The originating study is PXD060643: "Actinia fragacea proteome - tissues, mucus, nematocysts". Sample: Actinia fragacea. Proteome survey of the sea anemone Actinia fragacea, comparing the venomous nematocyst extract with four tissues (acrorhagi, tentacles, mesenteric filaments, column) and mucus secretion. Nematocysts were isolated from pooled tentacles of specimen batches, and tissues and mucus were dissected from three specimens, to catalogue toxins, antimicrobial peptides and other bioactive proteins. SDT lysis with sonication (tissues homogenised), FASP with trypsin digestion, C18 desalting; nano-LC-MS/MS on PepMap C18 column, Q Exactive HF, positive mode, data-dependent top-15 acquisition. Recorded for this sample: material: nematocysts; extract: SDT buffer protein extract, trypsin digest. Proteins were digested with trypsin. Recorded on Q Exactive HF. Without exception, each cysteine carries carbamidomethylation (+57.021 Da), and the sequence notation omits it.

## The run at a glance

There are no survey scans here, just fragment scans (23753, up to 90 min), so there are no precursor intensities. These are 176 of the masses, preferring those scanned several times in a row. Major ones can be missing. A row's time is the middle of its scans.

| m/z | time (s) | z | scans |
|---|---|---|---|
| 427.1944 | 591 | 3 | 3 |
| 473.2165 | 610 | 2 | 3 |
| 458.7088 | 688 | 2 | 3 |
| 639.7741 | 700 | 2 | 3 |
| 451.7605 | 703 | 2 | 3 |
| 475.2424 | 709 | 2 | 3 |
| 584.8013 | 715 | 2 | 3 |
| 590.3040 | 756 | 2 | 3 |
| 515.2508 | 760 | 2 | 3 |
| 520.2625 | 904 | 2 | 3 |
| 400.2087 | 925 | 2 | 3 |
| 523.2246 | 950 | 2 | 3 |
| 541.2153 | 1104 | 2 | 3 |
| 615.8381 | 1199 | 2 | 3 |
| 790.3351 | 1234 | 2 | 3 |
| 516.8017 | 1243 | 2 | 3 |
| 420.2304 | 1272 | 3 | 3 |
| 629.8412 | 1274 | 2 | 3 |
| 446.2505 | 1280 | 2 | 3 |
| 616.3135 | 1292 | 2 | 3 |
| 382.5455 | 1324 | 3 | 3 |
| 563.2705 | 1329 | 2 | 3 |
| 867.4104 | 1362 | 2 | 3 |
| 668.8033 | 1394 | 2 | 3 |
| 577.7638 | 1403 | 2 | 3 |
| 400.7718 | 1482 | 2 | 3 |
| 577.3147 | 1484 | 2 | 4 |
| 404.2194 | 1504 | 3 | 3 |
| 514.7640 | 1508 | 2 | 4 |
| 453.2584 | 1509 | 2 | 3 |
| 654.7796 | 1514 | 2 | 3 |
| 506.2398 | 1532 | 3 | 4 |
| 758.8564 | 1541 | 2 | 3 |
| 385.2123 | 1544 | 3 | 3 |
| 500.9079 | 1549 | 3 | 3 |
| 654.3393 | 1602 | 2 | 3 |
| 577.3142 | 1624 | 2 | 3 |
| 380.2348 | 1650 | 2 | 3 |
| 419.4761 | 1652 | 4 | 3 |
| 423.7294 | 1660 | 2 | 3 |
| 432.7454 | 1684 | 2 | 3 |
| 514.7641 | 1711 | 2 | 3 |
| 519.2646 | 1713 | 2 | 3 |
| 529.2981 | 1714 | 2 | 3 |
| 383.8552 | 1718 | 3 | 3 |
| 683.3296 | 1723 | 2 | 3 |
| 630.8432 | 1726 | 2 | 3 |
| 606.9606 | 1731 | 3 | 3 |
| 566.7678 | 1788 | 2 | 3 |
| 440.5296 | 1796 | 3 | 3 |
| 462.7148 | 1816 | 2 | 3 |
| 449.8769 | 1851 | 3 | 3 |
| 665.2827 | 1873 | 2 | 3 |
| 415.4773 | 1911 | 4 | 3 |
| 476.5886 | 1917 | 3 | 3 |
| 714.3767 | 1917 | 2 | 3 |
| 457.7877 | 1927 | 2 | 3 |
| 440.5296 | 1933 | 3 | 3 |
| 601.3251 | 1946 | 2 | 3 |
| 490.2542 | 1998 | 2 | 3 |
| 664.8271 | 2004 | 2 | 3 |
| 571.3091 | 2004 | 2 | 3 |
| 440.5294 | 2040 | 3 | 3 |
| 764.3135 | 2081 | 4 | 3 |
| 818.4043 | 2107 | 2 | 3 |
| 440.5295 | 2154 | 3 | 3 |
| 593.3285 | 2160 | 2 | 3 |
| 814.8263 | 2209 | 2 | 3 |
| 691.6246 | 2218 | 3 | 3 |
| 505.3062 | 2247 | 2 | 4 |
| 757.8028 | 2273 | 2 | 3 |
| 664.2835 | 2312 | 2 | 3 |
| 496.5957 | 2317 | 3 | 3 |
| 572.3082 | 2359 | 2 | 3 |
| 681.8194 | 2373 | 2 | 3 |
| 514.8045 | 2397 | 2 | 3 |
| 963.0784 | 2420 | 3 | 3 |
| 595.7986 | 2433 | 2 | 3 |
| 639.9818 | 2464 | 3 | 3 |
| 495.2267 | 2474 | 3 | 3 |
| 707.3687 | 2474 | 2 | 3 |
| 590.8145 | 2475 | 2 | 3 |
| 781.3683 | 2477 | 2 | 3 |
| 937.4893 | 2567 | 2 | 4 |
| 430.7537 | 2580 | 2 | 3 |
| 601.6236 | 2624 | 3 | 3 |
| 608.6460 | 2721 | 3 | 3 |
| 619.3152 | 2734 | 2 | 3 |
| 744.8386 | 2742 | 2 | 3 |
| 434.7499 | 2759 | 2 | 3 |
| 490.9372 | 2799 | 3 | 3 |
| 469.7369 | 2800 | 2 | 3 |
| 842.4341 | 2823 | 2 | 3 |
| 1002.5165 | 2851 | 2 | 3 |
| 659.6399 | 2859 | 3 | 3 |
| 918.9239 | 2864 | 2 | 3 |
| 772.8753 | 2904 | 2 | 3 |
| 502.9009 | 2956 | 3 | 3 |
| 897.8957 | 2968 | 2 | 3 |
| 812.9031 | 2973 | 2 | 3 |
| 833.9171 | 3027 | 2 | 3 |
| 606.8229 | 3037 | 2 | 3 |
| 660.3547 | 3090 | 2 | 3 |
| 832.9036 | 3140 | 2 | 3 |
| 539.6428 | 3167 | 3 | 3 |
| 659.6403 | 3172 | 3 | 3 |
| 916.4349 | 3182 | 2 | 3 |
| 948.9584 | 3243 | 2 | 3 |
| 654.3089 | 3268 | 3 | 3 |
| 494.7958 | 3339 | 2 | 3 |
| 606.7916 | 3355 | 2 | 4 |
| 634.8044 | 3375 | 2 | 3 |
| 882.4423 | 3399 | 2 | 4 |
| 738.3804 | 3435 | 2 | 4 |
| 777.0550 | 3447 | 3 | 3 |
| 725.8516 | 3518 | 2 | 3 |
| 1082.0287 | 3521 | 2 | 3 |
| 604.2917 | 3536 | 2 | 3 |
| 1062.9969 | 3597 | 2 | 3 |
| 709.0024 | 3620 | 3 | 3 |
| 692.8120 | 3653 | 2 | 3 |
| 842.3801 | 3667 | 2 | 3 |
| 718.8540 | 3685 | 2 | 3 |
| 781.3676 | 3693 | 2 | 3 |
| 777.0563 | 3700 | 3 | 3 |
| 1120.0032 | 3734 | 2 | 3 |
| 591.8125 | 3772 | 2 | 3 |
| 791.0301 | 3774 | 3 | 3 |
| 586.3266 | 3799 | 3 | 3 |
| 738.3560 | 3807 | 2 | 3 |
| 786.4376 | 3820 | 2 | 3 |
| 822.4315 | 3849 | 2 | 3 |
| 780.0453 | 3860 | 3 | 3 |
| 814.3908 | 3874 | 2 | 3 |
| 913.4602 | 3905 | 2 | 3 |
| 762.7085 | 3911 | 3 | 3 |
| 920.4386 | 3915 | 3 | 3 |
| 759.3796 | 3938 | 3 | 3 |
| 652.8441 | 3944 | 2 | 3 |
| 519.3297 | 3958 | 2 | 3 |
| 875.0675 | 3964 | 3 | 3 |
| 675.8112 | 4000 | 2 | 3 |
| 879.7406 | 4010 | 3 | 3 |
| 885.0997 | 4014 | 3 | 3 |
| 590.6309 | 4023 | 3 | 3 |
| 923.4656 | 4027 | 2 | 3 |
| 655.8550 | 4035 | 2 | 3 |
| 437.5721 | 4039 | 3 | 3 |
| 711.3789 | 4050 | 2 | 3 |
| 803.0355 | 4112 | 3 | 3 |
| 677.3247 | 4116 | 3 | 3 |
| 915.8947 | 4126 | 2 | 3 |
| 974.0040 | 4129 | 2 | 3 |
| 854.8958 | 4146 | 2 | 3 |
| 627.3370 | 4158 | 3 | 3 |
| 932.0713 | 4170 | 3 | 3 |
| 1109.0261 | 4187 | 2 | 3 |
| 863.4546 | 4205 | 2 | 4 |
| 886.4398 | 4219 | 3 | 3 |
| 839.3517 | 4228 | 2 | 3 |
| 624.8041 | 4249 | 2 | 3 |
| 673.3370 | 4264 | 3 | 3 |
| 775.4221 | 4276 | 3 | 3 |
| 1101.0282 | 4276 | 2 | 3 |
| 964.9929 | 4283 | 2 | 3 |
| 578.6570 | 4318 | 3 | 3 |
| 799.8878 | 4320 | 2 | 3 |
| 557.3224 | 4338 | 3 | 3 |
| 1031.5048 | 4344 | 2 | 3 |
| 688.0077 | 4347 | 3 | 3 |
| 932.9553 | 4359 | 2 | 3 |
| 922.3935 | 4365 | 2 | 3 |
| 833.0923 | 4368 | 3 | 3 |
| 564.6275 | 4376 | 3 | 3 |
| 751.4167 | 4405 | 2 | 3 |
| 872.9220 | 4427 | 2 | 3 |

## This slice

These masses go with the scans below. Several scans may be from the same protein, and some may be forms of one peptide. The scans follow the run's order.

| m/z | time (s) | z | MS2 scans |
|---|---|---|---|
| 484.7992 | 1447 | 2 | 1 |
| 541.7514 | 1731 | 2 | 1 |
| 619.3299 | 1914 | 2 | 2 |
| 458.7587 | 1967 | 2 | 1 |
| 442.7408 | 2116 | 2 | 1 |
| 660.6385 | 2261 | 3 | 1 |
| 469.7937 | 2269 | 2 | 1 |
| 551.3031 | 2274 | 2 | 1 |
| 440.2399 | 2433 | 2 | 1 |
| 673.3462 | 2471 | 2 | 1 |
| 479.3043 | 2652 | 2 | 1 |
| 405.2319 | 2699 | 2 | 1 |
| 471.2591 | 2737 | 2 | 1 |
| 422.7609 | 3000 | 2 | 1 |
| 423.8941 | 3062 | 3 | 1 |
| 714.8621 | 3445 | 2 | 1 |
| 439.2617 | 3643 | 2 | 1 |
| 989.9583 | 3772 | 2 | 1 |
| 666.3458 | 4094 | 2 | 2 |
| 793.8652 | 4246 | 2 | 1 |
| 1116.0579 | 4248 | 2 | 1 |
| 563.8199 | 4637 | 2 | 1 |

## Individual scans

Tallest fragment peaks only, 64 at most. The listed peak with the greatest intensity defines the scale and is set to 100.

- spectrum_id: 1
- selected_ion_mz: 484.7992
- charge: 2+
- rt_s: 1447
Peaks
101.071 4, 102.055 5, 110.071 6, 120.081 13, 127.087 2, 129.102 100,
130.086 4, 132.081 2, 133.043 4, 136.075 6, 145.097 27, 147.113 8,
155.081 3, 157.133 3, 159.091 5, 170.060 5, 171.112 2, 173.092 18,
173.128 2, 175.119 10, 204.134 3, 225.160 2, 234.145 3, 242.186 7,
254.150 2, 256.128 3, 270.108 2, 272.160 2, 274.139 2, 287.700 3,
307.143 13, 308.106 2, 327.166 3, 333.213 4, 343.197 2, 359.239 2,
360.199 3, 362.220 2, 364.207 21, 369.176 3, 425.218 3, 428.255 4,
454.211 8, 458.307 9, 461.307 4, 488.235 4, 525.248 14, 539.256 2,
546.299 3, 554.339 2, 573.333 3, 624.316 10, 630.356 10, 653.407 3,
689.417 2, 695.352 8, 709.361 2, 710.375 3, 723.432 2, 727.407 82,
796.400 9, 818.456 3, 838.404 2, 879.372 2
Peak labels:
- 147.11: y1+ +K
- 630.36: y5+
- 727.41: y6+ +P
- 364.21: y6++
- 242.19: b2+ +KL
- 129.10: y1-H2O+
- 130.09: y1-NH3+
- 710.38: y6-NH3+
- 225.16: b2-NH3+
- 101.07: immonium Q
Candidates:
- KLPQQNLK: long shot, 30%
Likely interfering peptide: TATAVAFCK/2 at m/z 484.75, with b2+ 173.09, b3+ 274.14, y2+ 307.14, y3+ 454.21, y4+ 525.25, y5+ 624.32, y6+ 695.35, y7+ 796.40

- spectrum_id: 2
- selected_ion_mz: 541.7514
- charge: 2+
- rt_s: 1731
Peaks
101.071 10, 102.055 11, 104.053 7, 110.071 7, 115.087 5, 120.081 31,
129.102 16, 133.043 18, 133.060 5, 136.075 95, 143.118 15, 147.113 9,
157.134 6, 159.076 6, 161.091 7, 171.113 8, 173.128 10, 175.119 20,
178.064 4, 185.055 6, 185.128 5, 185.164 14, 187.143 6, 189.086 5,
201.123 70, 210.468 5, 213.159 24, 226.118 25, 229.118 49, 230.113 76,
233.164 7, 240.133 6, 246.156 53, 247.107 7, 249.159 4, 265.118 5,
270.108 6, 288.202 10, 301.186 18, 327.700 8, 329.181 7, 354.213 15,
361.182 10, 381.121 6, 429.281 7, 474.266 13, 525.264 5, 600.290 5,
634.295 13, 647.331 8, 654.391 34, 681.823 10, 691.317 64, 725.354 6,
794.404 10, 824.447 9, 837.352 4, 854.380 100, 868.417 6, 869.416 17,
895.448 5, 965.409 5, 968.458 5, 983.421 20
Peak labels:
- 175.12: y1+ +R
- 246.16: y2+ +A
- 361.18: y3+ +D
- 474.27: y4+ +L
- 634.30: y5+ +C
- 691.32: y6+ +G
- 854.38: y7+ +Y
- 983.42: y8+ +E
- 229.12: b2+ +VE
- 965.41: y8-H2O+
- 201.12: a2+
- 381.12: int(YGC)
- 102.06: immonium E
- 133.04: immonium C(cam)
- 136.08: immonium Y
Candidates:
- VEYGCLDAR: near certain, 99%

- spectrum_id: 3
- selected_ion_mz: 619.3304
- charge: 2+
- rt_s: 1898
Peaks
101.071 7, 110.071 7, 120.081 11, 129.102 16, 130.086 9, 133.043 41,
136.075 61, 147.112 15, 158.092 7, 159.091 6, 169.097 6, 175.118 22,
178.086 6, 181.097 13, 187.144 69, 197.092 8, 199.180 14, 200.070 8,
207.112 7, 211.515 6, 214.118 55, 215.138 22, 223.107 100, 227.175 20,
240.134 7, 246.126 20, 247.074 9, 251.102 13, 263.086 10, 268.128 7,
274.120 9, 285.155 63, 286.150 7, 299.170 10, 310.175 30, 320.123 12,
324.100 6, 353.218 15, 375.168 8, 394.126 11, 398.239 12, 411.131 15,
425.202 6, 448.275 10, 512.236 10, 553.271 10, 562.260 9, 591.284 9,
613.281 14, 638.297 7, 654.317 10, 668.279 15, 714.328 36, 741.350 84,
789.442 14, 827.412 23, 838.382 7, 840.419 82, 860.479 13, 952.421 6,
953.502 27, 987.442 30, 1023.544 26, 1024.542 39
Peak labels:
- 175.12: y1+ +R
- 553.27: y4+ +YQS
- 654.32: y5+ +T
- 741.35: y6+ +S
- 840.42: y7+ +V
- 953.50: y8+ +L
- 1024.54: y9+ +A
- 214.12: b2+ +VN
- 285.16: b3+ +A
- 398.24: b4+ +L
- 158.09: y1-NH3+
- 197.09: b2-NH3+
- 268.13: b3-NH3+
- 299.17: int(NAL)
- 101.07: immonium Q
- 136.08: immonium Y
Candidates:
- VNALVSTYQSR: near certain, 99%
Likely interfering peptide: SYCLTTSDYK/2 at m/z 619.27, with y1+ 147.11, b2+ 251.10, y2+ 310.18, b3+ 411.13, y3+ 425.20, y4+ 512.24, y5+ 613.28, y6+ 714.33, y7+ 827.41, y8+ 987.44

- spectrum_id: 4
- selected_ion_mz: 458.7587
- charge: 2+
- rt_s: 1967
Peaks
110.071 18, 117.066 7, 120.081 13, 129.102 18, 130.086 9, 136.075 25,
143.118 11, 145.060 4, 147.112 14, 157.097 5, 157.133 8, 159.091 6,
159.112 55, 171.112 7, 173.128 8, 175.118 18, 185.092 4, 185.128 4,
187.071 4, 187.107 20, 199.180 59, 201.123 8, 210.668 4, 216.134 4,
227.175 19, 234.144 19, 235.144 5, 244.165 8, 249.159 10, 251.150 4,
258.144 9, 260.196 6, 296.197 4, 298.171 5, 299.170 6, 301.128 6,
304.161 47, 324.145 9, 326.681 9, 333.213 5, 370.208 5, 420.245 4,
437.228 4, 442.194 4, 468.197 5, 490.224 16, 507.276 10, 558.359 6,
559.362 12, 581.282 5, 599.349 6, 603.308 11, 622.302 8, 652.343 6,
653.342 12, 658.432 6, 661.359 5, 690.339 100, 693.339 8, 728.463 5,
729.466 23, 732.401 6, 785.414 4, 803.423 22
Peak labels:
- 175.12: y1+ +R
- 304.16: y2+ +E
- 490.22: y4+ +AD
- 603.31: y5+ +I
- 690.34: y6+ +S
- 803.42: y7+ +L
- 227.18: b2+ +IL
- 785.41: y7-H2O+
- 296.20: b3-H2O+
- 199.18: a2+
Candidates:
- ILSIADER: near certain, 99%

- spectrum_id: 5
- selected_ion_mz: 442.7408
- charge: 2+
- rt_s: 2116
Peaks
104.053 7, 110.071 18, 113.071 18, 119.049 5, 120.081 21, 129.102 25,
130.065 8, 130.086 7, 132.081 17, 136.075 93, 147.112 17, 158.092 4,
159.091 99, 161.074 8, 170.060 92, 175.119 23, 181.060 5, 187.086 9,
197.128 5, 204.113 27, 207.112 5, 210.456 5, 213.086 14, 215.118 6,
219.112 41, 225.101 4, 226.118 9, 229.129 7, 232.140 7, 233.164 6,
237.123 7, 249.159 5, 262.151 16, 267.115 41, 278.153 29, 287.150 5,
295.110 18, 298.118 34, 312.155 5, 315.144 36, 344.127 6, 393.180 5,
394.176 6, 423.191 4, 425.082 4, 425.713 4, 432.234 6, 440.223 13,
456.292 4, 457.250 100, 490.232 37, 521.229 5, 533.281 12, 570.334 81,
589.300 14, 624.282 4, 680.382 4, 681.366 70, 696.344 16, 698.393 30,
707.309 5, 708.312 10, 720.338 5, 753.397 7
Peak labels:
- 175.12: y1+ +R
- 232.14: y2+ +G
- 457.25: y4+ +PQ
- 229.13: y4++
- 570.33: y5+ +L
- 698.39: y6+ +Q
- 315.14: b2+ +WQ
- 158.09: y1-NH3+
- 440.22: y4-NH3+
- 681.37: y6-NH3+
- 298.12: b2-NH3+
- 287.15: a2+
- 226.12: int(PQ)
- 159.09: immonium W
Candidates:
- WQLPQGR: near certain, 99%

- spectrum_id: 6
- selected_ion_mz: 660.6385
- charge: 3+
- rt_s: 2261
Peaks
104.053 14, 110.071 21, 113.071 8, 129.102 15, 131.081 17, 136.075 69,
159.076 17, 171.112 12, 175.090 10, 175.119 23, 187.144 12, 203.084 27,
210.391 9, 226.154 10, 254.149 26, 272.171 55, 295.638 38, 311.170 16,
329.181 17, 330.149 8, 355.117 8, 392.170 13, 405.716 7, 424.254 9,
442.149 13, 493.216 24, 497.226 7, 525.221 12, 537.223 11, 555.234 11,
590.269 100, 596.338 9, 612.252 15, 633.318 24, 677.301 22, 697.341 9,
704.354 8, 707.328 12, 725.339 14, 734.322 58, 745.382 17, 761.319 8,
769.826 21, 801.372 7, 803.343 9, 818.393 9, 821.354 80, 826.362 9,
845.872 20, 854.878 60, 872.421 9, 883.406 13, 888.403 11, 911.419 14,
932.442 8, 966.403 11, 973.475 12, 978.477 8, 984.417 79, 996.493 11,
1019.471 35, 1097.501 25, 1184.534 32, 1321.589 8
Peak labels:
- 175.12: y1+ +R
- 392.17: y3+ +GC
- 493.22: y4+ +T
- 590.27: y5+ +P
- 295.64: y5++
- 677.30: y6+ +S
- 734.32: y7+ +G
- 821.35: y8+ +S
- 984.42: y9+ +Y
- 1097.50: y10+ +I
- 1184.53: y11+ +S
- 1321.59: y12+ +H
- 769.83: y14++ +GC
- 826.36: y15++ +L
- 854.88: y16++ +G
- 911.42: y17++ +I
- 159.08: b2+ +GT
- 329.18: b4+ +IG
- 883.41: b9+
- 996.49: b10+ +I
- 330.15: y6-H2O++
- 803.34: y8-H2O+
- 966.40: y9-H2O+
- 761.32: y14-NH3++
- 845.87: y16-H2O++
- 254.15: b3-H2O+
- 311.17: b4-H2O+
- 424.25: b5-H2O+
- 978.48: b10-H2O+
- 131.08: a2+
- 171.11: int(IG)
- 355.12: int(GCH)
- 442.15: int(GCHS)
- 110.07: immonium H
- 136.08: immonium Y
Candidates:
- GTIGLGCHSIYSGSPTGCR: near certain, 99%

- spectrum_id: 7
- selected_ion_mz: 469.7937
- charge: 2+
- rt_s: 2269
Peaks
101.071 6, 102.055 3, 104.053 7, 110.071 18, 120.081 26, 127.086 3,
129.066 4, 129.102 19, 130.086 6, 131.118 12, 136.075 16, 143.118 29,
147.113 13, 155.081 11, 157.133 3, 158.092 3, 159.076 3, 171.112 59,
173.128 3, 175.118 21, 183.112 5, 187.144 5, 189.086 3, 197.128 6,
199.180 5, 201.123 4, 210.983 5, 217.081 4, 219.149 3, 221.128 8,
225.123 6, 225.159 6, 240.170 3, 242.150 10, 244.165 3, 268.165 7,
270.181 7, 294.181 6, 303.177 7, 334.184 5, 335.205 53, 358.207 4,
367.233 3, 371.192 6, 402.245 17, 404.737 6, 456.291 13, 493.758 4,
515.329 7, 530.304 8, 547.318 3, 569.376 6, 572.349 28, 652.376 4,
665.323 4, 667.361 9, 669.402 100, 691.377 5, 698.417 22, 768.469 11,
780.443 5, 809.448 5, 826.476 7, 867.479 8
Peak labels:
- 175.12: y1+ +R
- 303.18: y3+ +GA
- 402.25: y4+ +V
- 515.33: y5+ +I
- 572.35: y6+ +G
- 669.40: y7+ +P
- 335.21: y7++
- 768.47: y8+ +V
- 171.11: b2+ +AV
- 270.18: b3+ +V
- 367.23: b4+ +P
- 158.09: y1-NH3+
- 652.38: y7-NH3+
- 143.12: a2+
- 101.07: int(GA-CO)
- 127.09: int(PG-CO)
- 129.07: int(GA)
- 155.08: int(PG)
- 197.13: int(VP)
- 268.17: int(PGI)
Candidates:
- AVVPGIVGAR: near certain, 99%
Likely interfering peptide: LQDALSLHQLNR/3 at m/z 469.93, with b2+ 242.15, y4+ 530.30, y5+ 667.36, y6+ 780.44, y7+ 867.48

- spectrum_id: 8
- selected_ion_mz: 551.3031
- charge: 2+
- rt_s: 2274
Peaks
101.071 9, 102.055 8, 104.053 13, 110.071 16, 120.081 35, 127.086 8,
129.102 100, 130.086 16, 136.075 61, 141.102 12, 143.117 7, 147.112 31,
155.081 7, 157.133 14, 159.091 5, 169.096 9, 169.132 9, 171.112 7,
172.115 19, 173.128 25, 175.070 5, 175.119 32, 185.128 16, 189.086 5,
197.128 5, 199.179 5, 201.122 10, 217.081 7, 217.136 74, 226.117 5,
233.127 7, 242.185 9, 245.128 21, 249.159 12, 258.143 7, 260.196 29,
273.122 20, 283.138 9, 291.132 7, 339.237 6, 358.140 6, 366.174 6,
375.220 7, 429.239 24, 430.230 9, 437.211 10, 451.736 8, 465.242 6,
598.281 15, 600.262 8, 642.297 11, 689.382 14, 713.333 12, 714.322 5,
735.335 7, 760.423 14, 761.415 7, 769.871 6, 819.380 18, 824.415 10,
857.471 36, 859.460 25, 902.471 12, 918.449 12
Peak labels:
- 147.11: y1+ +K
- 260.20: y2+ +L
- 375.22: y3+ +D
- 689.38: y6+ +NTV
- 760.42: y7+ +A
- 857.47: y8+ +P
- 429.24: y8++
- 245.13: b2+ +MI
- 129.10: y1-H2O+
- 130.09: y1-NH3+
- 242.19: y2-H2O+
- 217.14: a2+
- 283.14: int(PAN)
- 598.28: int(PANTVD)
- 104.05: immonium M
Candidates:
- MIPANTVDLK: very likely, 90%

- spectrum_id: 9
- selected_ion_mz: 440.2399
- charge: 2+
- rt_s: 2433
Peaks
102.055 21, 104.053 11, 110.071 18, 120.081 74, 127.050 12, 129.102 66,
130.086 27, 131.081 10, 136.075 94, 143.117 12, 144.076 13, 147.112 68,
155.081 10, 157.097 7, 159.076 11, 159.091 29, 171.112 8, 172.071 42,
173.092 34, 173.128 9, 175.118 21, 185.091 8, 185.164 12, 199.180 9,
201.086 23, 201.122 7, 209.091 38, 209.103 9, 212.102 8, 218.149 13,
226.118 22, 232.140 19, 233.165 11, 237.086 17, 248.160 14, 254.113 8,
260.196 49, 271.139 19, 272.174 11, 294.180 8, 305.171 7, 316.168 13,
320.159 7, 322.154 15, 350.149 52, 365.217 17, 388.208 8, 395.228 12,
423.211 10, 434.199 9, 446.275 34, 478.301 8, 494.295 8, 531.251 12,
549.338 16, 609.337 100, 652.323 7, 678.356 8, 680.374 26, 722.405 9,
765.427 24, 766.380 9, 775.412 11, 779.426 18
Peak labels:
- 147.11: y1+ +K
- 260.20: y2+ +I
- 446.28: y3+ +W
- 609.34: y4+ +Y
- 305.17: y4++
- 765.43: y6+ +GV
- 172.07: b2+ +NG
- 271.14: b3+ +V
- 434.20: b4+ +Y
- 129.10: y1-H2O+
- 130.09: y1-NH3+
- 254.11: b3-NH3+
- 144.08: a2+
- 320.16: int(GVY)
- 136.08: immonium Y
- 159.09: immonium W
Candidates:
- NGVYWIK: near certain, 99%

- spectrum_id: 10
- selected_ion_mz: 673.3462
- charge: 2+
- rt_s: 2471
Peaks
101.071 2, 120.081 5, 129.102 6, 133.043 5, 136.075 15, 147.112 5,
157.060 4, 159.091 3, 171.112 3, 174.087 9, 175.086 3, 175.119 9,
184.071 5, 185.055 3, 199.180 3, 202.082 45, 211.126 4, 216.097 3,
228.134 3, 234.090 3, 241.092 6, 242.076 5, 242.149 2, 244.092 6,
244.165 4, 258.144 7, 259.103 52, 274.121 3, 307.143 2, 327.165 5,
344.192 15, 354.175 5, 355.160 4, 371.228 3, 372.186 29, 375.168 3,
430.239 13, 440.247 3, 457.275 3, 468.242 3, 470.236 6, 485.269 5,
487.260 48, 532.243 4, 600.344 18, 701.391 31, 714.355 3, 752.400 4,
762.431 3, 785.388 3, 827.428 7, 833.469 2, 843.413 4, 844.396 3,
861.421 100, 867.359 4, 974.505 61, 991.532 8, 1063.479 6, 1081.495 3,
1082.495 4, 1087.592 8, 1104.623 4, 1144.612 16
Peak labels:
- 175.12: y1+ +R
- 430.24: y4+ +PAS
- 487.26: y5+ +G
- 600.34: y6+ +I
- 701.39: y7+ +T
- 861.42: y8+ +C
- 974.51: y9+ +I
- 1087.59: y10+ +L
- 1144.61: y11+ +G
- 202.08: b2+ +NS
- 259.10: b3+ +G
- 372.19: b4+ +L
- 485.27: b5+ +I
- 470.24: y5-NH3+
- 843.41: y8-H2O+
- 844.40: y8-NH3+
- 184.07: b2-H2O+
- 185.06: b2-NH3+
- 241.09: b3-H2O+
- 242.08: b3-NH3+
- 354.18: b4-H2O+
- 355.16: b4-NH3+
- 468.24: b5-NH3+
- 174.09: a2+
- 344.19: a4+
- 457.28: a5+
- 171.11: int(GL)
- 258.14: int(SGL)
- 274.12: int(IC)
- 371.23: int(SGLI)
- 375.17: int(ICT)
- 133.04: immonium C(cam)
Candidates:
- NSGLICTIGPASR: near certain, 99%

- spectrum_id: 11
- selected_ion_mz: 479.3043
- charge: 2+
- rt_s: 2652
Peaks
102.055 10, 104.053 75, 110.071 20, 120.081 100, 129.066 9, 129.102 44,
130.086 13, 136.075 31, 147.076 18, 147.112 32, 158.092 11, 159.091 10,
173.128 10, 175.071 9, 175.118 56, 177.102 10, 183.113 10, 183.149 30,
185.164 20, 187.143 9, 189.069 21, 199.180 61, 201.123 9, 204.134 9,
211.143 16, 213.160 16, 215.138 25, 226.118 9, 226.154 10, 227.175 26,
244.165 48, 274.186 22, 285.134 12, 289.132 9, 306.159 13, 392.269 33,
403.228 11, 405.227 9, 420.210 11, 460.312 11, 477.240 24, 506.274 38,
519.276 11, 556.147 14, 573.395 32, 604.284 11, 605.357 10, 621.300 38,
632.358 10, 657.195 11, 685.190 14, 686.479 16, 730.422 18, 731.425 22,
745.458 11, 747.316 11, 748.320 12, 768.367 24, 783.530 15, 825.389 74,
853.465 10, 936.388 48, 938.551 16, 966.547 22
Peak labels:
- 147.11: y1+ +K
- 204.13: y2+ +G
- 420.21: y4+ +TD
- 519.28: y5+ +V
- 632.36: y6+ +I
- 731.43: y7+ +V
- 227.18: b2+ +LL
- 129.10: y1-H2O+
- 130.09: y1-NH3+
- 199.18: a2+
Candidates:
- LLVIVTDGK: very likely, 90%
Likely interfering peptide: MGFDTVMR/2 at m/z 478.72, with y1+ 175.12, b2+ 189.07, y2+ 306.16, y3+ 405.23, y4+ 506.27, y5+ 621.30, y6+ 768.37, y7+ 825.39

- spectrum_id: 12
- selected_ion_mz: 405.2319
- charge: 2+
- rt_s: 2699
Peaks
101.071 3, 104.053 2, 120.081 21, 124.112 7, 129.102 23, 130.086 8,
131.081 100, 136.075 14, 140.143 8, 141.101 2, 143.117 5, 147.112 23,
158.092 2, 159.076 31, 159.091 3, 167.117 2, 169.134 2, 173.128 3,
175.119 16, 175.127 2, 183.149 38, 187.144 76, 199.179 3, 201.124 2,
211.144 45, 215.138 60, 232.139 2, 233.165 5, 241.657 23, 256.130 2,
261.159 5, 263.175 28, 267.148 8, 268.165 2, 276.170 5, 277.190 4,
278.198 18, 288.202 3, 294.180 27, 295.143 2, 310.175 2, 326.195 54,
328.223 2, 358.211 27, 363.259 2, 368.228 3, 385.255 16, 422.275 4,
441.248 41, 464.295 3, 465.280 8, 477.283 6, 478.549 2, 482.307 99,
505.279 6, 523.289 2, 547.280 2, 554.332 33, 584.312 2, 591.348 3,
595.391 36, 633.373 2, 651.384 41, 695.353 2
Peak labels:
- 147.11: y1+ +K
- 294.18: y2+ +F
- 441.25: y3+ +F
- 554.33: y4+ +L
- 651.38: y5+ +P
- 326.20: y5++
- 159.08: b2+ +SA
- 256.13: b3+ +P
- 129.10: y1-H2O+
- 130.09: y1-NH3+
- 276.17: y2-H2O+
- 131.08: a2+
- 358.21: int(PLF)
- 505.28: int(PLFF)
- 120.08: immonium F
Candidates:
- SAPLFFK: near certain, 99%
Likely interfering peptide: TLIPPLR/2 at m/z 405.27, with y1+ 175.12, b2+ 215.14, y2+ 288.20, b3+ 328.22, y3+ 385.26, y4+ 482.31, y5+ 595.39

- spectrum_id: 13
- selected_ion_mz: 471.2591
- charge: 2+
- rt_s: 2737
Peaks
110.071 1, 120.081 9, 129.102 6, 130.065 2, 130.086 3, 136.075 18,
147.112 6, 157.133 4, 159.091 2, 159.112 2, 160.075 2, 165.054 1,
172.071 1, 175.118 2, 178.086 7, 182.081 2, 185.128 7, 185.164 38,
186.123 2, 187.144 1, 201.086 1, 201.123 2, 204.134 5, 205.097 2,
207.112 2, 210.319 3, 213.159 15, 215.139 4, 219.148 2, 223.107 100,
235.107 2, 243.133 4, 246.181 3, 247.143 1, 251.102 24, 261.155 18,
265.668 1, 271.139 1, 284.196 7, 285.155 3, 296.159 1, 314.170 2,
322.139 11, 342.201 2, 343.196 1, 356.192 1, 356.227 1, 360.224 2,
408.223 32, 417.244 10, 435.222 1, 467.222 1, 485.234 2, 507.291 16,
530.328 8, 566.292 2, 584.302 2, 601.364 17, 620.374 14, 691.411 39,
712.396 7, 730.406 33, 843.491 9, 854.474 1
Peak labels:
- 147.11: y1+ +K
- 204.13: y2+ +G
- 261.16: y3+ +G
- 408.22: y4+ +F
- 507.29: y5+ +V
- 620.37: y6+ +L
- 691.41: y7+ +A
- 854.47: y8+ +Y
- 251.10: b2+ +SY
- 322.14: b3+ +A
- 435.22: b4+ +L
- 129.10: y1-H2O+
- 130.09: y1-NH3+
- 186.12: y2-H2O+
- 223.11: a2+
- 157.13: int(AL-CO)
- 185.13: int(AL)
- 185.16: int(LV-CO)
- 205.10: int(FG)
- 207.11: int(YA-CO)
- 213.16: int(LV)
- 219.15: int(VF-CO)
- 235.11: int(YA)
- 247.14: int(VF)
- 284.20: int(ALV)
- 360.22: int(LVF)
- 120.08: immonium F
- 136.08: immonium Y
Candidates:
- SYALVFGGK: near certain, 99%

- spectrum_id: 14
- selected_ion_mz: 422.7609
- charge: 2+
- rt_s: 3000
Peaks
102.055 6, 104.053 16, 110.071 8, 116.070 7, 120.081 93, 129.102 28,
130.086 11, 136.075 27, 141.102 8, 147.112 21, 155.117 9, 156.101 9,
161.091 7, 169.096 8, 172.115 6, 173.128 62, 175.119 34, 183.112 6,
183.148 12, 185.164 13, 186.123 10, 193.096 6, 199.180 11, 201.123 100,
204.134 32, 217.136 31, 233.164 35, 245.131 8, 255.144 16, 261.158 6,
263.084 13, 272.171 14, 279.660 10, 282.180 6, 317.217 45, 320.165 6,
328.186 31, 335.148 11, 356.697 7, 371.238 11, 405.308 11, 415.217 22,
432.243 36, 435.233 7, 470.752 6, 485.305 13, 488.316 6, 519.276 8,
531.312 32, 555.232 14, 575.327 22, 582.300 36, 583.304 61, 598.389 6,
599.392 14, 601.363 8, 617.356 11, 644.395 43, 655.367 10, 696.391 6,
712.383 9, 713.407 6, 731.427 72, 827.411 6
Peak labels:
- 147.11: y1+ +K
- 204.13: y2+ +G
- 317.22: y3+ +L
- 432.24: y4+ +D
- 531.31: y5+ +V
- 644.40: y6+ +L
- 731.43: y7+ +S
- 201.12: b2+ +LS
- 129.10: y1-H2O+
- 130.09: y1-NH3+
- 186.12: y2-H2O+
- 415.22: y4-NH3+
- 183.11: b2-H2O+
- 173.13: a2+
- 328.19: int(LVD)
Candidates:
- LSLVDLGK: near certain, 99%

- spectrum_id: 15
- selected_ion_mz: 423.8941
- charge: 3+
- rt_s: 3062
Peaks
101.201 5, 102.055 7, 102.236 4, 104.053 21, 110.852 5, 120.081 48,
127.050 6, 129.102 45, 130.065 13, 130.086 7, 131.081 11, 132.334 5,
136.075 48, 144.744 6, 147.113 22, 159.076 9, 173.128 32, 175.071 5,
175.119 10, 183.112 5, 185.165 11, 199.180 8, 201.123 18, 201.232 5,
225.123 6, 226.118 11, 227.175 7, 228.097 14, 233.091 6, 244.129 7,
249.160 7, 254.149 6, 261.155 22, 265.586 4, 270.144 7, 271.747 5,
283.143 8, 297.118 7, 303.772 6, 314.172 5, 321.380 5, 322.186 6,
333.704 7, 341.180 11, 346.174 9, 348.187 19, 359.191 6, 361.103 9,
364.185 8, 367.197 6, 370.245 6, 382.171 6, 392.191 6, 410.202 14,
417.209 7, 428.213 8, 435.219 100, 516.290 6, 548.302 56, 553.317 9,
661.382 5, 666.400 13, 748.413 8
Peak labels:
- 147.11: y1+ +K
- 261.16: y2+ +N
- 131.08: y2++
- 225.12: y4++ +TS
- 548.30: y5+ +V
- 748.41: y7+ +VT
- 348.19: b3+ +TFV
- 435.22: b4+ +S
- 129.10: y1-H2O+
- 130.09: y1-NH3+
- 244.13: y2-NH3+
- 417.21: b4-H2O+
- 120.08: immonium F
Candidates:
- TFVSSVTVTSNK: very likely, 90%
- TVFSSVTVTSNK: long shot, 10%
The order of two neighbouring residues is in doubt.

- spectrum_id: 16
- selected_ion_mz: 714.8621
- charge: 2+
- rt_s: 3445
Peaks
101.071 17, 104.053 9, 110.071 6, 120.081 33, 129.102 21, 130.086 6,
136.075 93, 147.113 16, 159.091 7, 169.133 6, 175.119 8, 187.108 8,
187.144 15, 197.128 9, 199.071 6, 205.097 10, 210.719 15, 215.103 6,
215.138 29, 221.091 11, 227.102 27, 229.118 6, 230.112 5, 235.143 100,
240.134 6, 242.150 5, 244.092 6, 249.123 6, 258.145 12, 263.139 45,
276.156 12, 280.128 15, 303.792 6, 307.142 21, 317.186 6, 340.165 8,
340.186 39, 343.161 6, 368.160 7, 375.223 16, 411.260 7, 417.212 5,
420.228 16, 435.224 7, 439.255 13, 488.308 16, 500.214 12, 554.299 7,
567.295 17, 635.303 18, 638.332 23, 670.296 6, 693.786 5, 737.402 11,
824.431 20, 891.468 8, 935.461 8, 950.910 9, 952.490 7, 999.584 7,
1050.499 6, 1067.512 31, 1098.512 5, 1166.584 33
Peak labels:
- 147.11: y1+ +K
- 307.14: y2+ +C
- 420.23: y3+ +L
- 567.30: y4+ +F
- 638.33: y5+ +A
- 737.40: y6+ +V
- 824.43: y7+ +S
- 952.49: y8+ +Q
- 1067.51: y9+ +D
- 1166.58: y10+ +V
- 263.14: b2+ +YV
- 129.10: y1-H2O+
- 130.09: y1-NH3+
- 935.46: y8-NH3+
- 1050.50: y9-NH3+
- 235.14: a2+
- 187.11: int(SV)
- 215.10: int(VD)
- 240.13: int(SVA-H2O)
- 244.09: int(DQ)
- 258.15: int(SVA)
- 343.16: int(VDQ)
- 101.07: immonium Q
- 120.08: immonium F
- 136.08: immonium Y
Candidates:
- YVVDQSVAFLCK: near certain, 99%

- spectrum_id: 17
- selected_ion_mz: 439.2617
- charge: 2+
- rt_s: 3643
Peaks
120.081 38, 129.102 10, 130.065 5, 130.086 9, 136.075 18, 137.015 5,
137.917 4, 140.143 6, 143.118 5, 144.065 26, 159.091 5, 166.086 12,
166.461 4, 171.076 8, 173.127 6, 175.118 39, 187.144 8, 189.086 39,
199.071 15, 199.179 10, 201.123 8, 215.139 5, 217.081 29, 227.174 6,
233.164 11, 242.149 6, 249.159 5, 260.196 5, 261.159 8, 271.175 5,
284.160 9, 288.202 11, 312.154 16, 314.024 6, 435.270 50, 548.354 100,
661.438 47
Peak labels:
- 175.12: y1+ +R
- 288.20: y2+ +L
- 435.27: y3+ +F
- 548.35: y4+ +L
- 661.44: y5+ +I
- 217.08: b2+ +DT
- 271.18: y2-NH3+
- 199.07: b2-H2O+
- 312.15: b3-H2O+
- 189.09: a2+
- 187.14: int(TI-CO)
- 199.18: int(IL-CO)
- 215.14: int(TI)
- 227.17: int(IL)
- 233.16: int(LF-CO)
- 261.16: int(LF)
- 120.08: immonium F
Candidates:
- DTILFLR: near certain, 99%

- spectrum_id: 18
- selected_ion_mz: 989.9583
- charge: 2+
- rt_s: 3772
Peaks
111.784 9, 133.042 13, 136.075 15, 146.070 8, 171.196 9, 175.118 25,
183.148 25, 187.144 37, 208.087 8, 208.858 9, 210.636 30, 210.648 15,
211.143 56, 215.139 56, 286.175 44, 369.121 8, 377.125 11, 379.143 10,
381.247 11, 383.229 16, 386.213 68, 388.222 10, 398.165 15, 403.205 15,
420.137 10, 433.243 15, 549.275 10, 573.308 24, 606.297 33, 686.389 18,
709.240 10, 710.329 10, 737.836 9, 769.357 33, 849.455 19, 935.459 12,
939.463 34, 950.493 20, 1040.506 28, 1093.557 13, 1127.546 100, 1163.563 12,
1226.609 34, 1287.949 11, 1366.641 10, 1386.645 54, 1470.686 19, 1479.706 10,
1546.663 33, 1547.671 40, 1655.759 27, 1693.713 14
Peak labels: none made
Candidates: unknown

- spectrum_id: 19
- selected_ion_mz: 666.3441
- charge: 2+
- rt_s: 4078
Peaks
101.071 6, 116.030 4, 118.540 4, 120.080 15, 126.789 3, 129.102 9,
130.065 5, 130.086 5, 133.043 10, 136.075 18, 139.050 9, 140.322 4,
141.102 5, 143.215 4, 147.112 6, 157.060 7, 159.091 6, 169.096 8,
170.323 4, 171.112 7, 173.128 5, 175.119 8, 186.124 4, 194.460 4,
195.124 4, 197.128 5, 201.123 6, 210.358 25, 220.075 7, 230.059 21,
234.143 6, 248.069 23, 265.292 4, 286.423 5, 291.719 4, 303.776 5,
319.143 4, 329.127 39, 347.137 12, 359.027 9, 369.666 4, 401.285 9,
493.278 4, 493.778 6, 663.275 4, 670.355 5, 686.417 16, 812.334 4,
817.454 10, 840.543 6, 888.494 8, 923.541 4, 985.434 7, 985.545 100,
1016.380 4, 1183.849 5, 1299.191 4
Peak labels:
- 175.12: y1+ +R
- 401.29: y3+ +LL
- 686.42: y6+ +GLD
- 817.45: y7+ +M
- 888.49: y8+ +A
- 985.55: y9+ +P
- 493.28: y9++
- 248.07: b2+ +CS
- 347.14: b3+ +V
- 230.06: b2-H2O+
- 329.13: b3-H2O+
- 133.04: a1+
- 220.08: a2+
- 319.14: a3+
- 141.10: int(PA-CO)
- 169.10: int(PA)
- 171.11: int(GL)
- 197.13: int(VP)
Candidates:
- CSVPAMGLDLLR: near certain, 99%

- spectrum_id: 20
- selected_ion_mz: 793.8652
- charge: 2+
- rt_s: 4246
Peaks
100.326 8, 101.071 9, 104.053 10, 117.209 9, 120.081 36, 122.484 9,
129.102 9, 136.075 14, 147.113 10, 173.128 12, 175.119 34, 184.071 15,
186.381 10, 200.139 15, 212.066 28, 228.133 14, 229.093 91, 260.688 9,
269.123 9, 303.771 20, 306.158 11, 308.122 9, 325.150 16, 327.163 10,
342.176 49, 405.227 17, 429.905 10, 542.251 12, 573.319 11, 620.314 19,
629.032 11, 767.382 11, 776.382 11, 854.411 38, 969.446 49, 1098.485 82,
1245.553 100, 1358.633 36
Peak labels:
- 175.12: y1+ +R
- 306.16: y2+ +M
- 405.23: y3+ +V
- 620.31: y5+ +SQ
- 767.38: y6+ +F
- 854.41: y7+ +S
- 969.45: y8+ +D
- 1098.49: y9+ +E
- 1245.55: y10+ +F
- 1358.63: y11+ +L
- 229.09: b2+ +NN
- 342.18: b3+ +L
- 212.07: b2-NH3+
- 325.15: b3-NH3+
- 200.14: int(NL-CO)
- 228.13: int(NL)
- 101.07: immonium Q
- 104.05: immonium M
- 120.08: immonium F
Candidates:
- NNLFEDSFSQVMR: near certain, 99%

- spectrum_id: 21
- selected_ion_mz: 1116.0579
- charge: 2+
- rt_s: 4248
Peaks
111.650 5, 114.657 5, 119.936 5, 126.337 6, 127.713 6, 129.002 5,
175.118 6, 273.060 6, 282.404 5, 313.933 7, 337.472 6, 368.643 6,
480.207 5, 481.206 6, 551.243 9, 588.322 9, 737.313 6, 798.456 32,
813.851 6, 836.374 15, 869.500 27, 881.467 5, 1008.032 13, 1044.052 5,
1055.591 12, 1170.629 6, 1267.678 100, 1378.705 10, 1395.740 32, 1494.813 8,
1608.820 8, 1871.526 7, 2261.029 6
Peak labels:
- 175.12: y1+ +R
- 588.32: y4+ +WNL
- 798.46: y6+ +PI
- 869.50: y7+ +A
- 1055.59: y9+ +SV
- 1170.63: y10+ +D
- 1267.68: y11+ +P
- 1395.74: y12+ +Q
- 1494.81: y13+ +V
- 1608.82: y14+ +N
- 737.31: b7+
- 836.37: b8+ +V
- 1378.71: y12-NH3+
Candidates:
- AVDSSYNVQPDSVAPIWNLR: near certain, 99%

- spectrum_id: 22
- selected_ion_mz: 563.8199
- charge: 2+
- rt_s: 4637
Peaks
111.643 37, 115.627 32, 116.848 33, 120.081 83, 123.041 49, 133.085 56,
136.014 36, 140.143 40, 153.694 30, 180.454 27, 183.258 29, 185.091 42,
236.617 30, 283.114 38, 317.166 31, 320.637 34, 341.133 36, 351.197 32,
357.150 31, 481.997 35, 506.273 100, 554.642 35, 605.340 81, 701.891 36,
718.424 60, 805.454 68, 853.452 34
Peak labels:
- 506.27: y4+
- 605.34: y5+ +V
- 718.42: y6+ +I
- 805.45: y7+ +S
- 351.20: y6-NH3++
Candidates:
- [Gln->pyro-Glu]-QIPSIVSMLR: very likely, 90%

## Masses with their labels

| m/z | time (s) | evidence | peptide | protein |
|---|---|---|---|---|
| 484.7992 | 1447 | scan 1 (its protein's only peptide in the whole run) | KLPQQNLK (only a guess) | Kinesin-like protein KIF16B (A0A6P8J3R7), if the peptide is right (rests on one peptide) |
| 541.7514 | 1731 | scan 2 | VEYGCLDAR | Uncharacterized protein LOC116299521 (A0A6P8ID89) |
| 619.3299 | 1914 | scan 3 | VNALVSTYQSR | Caspase-3-like isoform X1 (A0A6P8IR53) |
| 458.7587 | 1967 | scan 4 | ILSIADER | Pyruvate kinase (A0A6P8I9C5) |
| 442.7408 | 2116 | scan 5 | WQLPQGR | Uncharacterized protein LOC116299521 (A0A6P8ID89) |
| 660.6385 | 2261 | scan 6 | GTIGLGCHSIYSGSPTGCR | Uncharacterized protein LOC116299521 (A0A6P8ID89) |
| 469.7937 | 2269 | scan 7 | AVVPGIVGAR | Sulfite oxidase (A0A6P8HGP3) |
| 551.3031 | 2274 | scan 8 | MIPANTVDLK | a variant or close relative of Uncharacterized protein LOC116299521 (A0A6P8ID89) |
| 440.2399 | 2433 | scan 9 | NGVYWIK | Uncharacterized protein LOC116299521 (A0A6P8ID89) |
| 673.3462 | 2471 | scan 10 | NSGLICTIGPASR | Pyruvate kinase (A0A6P8I9C5) |
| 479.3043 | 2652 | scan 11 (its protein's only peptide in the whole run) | LLVIVTDGK | Uncharacterized protein LOC116307825 isoform X1 (A0A6P8J879) (rests on one peptide) |
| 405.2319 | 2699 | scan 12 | SAPLFFK | Hsc70-interacting protein-like isoform X1 (A0A6P8H644) |
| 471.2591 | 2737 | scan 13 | SYALVFGGK | Uncharacterized protein LOC116299521 (A0A6P8ID89) |
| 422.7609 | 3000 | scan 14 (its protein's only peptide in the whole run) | LSLVDLGK | Mucin-5AC-like (A0A6P8J1I3) (rests on one peptide) |
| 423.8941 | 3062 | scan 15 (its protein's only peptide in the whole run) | TFVSSVTVTSNK | Uncharacterized protein LOC116303040 (A0A6P8INE8) (rests on one peptide) |
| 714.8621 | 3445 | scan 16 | YVVDQSVAFLCK | RNA helicase (A0A6P8HAF5) |
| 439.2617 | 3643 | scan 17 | DTILFLR | Protein FAM91A1-like (A0A6P8H558) |
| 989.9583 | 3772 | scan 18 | not assigned | - |
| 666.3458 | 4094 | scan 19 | CSVPAMGLDLLR | Protein FAM91A1-like (A0A6P8H558) |
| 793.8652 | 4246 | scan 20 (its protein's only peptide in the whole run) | NNLFEDSFSQVMR | E3 ubiquitin-protein ligase (A0A6P8HB38) (rests on one peptide) |
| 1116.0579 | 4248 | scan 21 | AVDSSYNVQPDSVAPIWNLR | Sulfite oxidase (A0A6P8HGP3) |
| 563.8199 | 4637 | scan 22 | [Gln->pyro-Glu]-QIPSIVSMLR | Caspase-3-like isoform X1 (A0A6P8IR53) |

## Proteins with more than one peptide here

- Scans 2, 5, 6, 8, 9 and 13: 6 peptides of Uncharacterized protein LOC116299521 (LOC116299521, A0A6P8ID89, Actinia tenebrosa) or of its close relatives.
- Scans 3 and 22: 2 peptides of Caspase-3-like isoform X1 (LOC116303938, A0A6P8IR53, Actinia tenebrosa). These scans cover residues 368-378 and 389-398 of its 411 residues.
- Scans 4 and 10: 2 peptides of Pyruvate kinase (LOC116300021, A0A6P8I9C5, Actinia tenebrosa). These scans cover residues 47-59 and 525-532 of its 553 residues.
- Scans 7 and 21: 2 peptides of Sulfite oxidase (LOC116291921, A0A6P8HGP3, Actinia tenebrosa). These scans cover residues 376-385 and 521-540 of its 557 residues.
- Scans 17 and 19: 2 peptides of Protein FAM91A1-like (LOC116288803, A0A6P8H558, Actinia tenebrosa). These scans cover residues 453-459 and 469-480 of its 853 residues.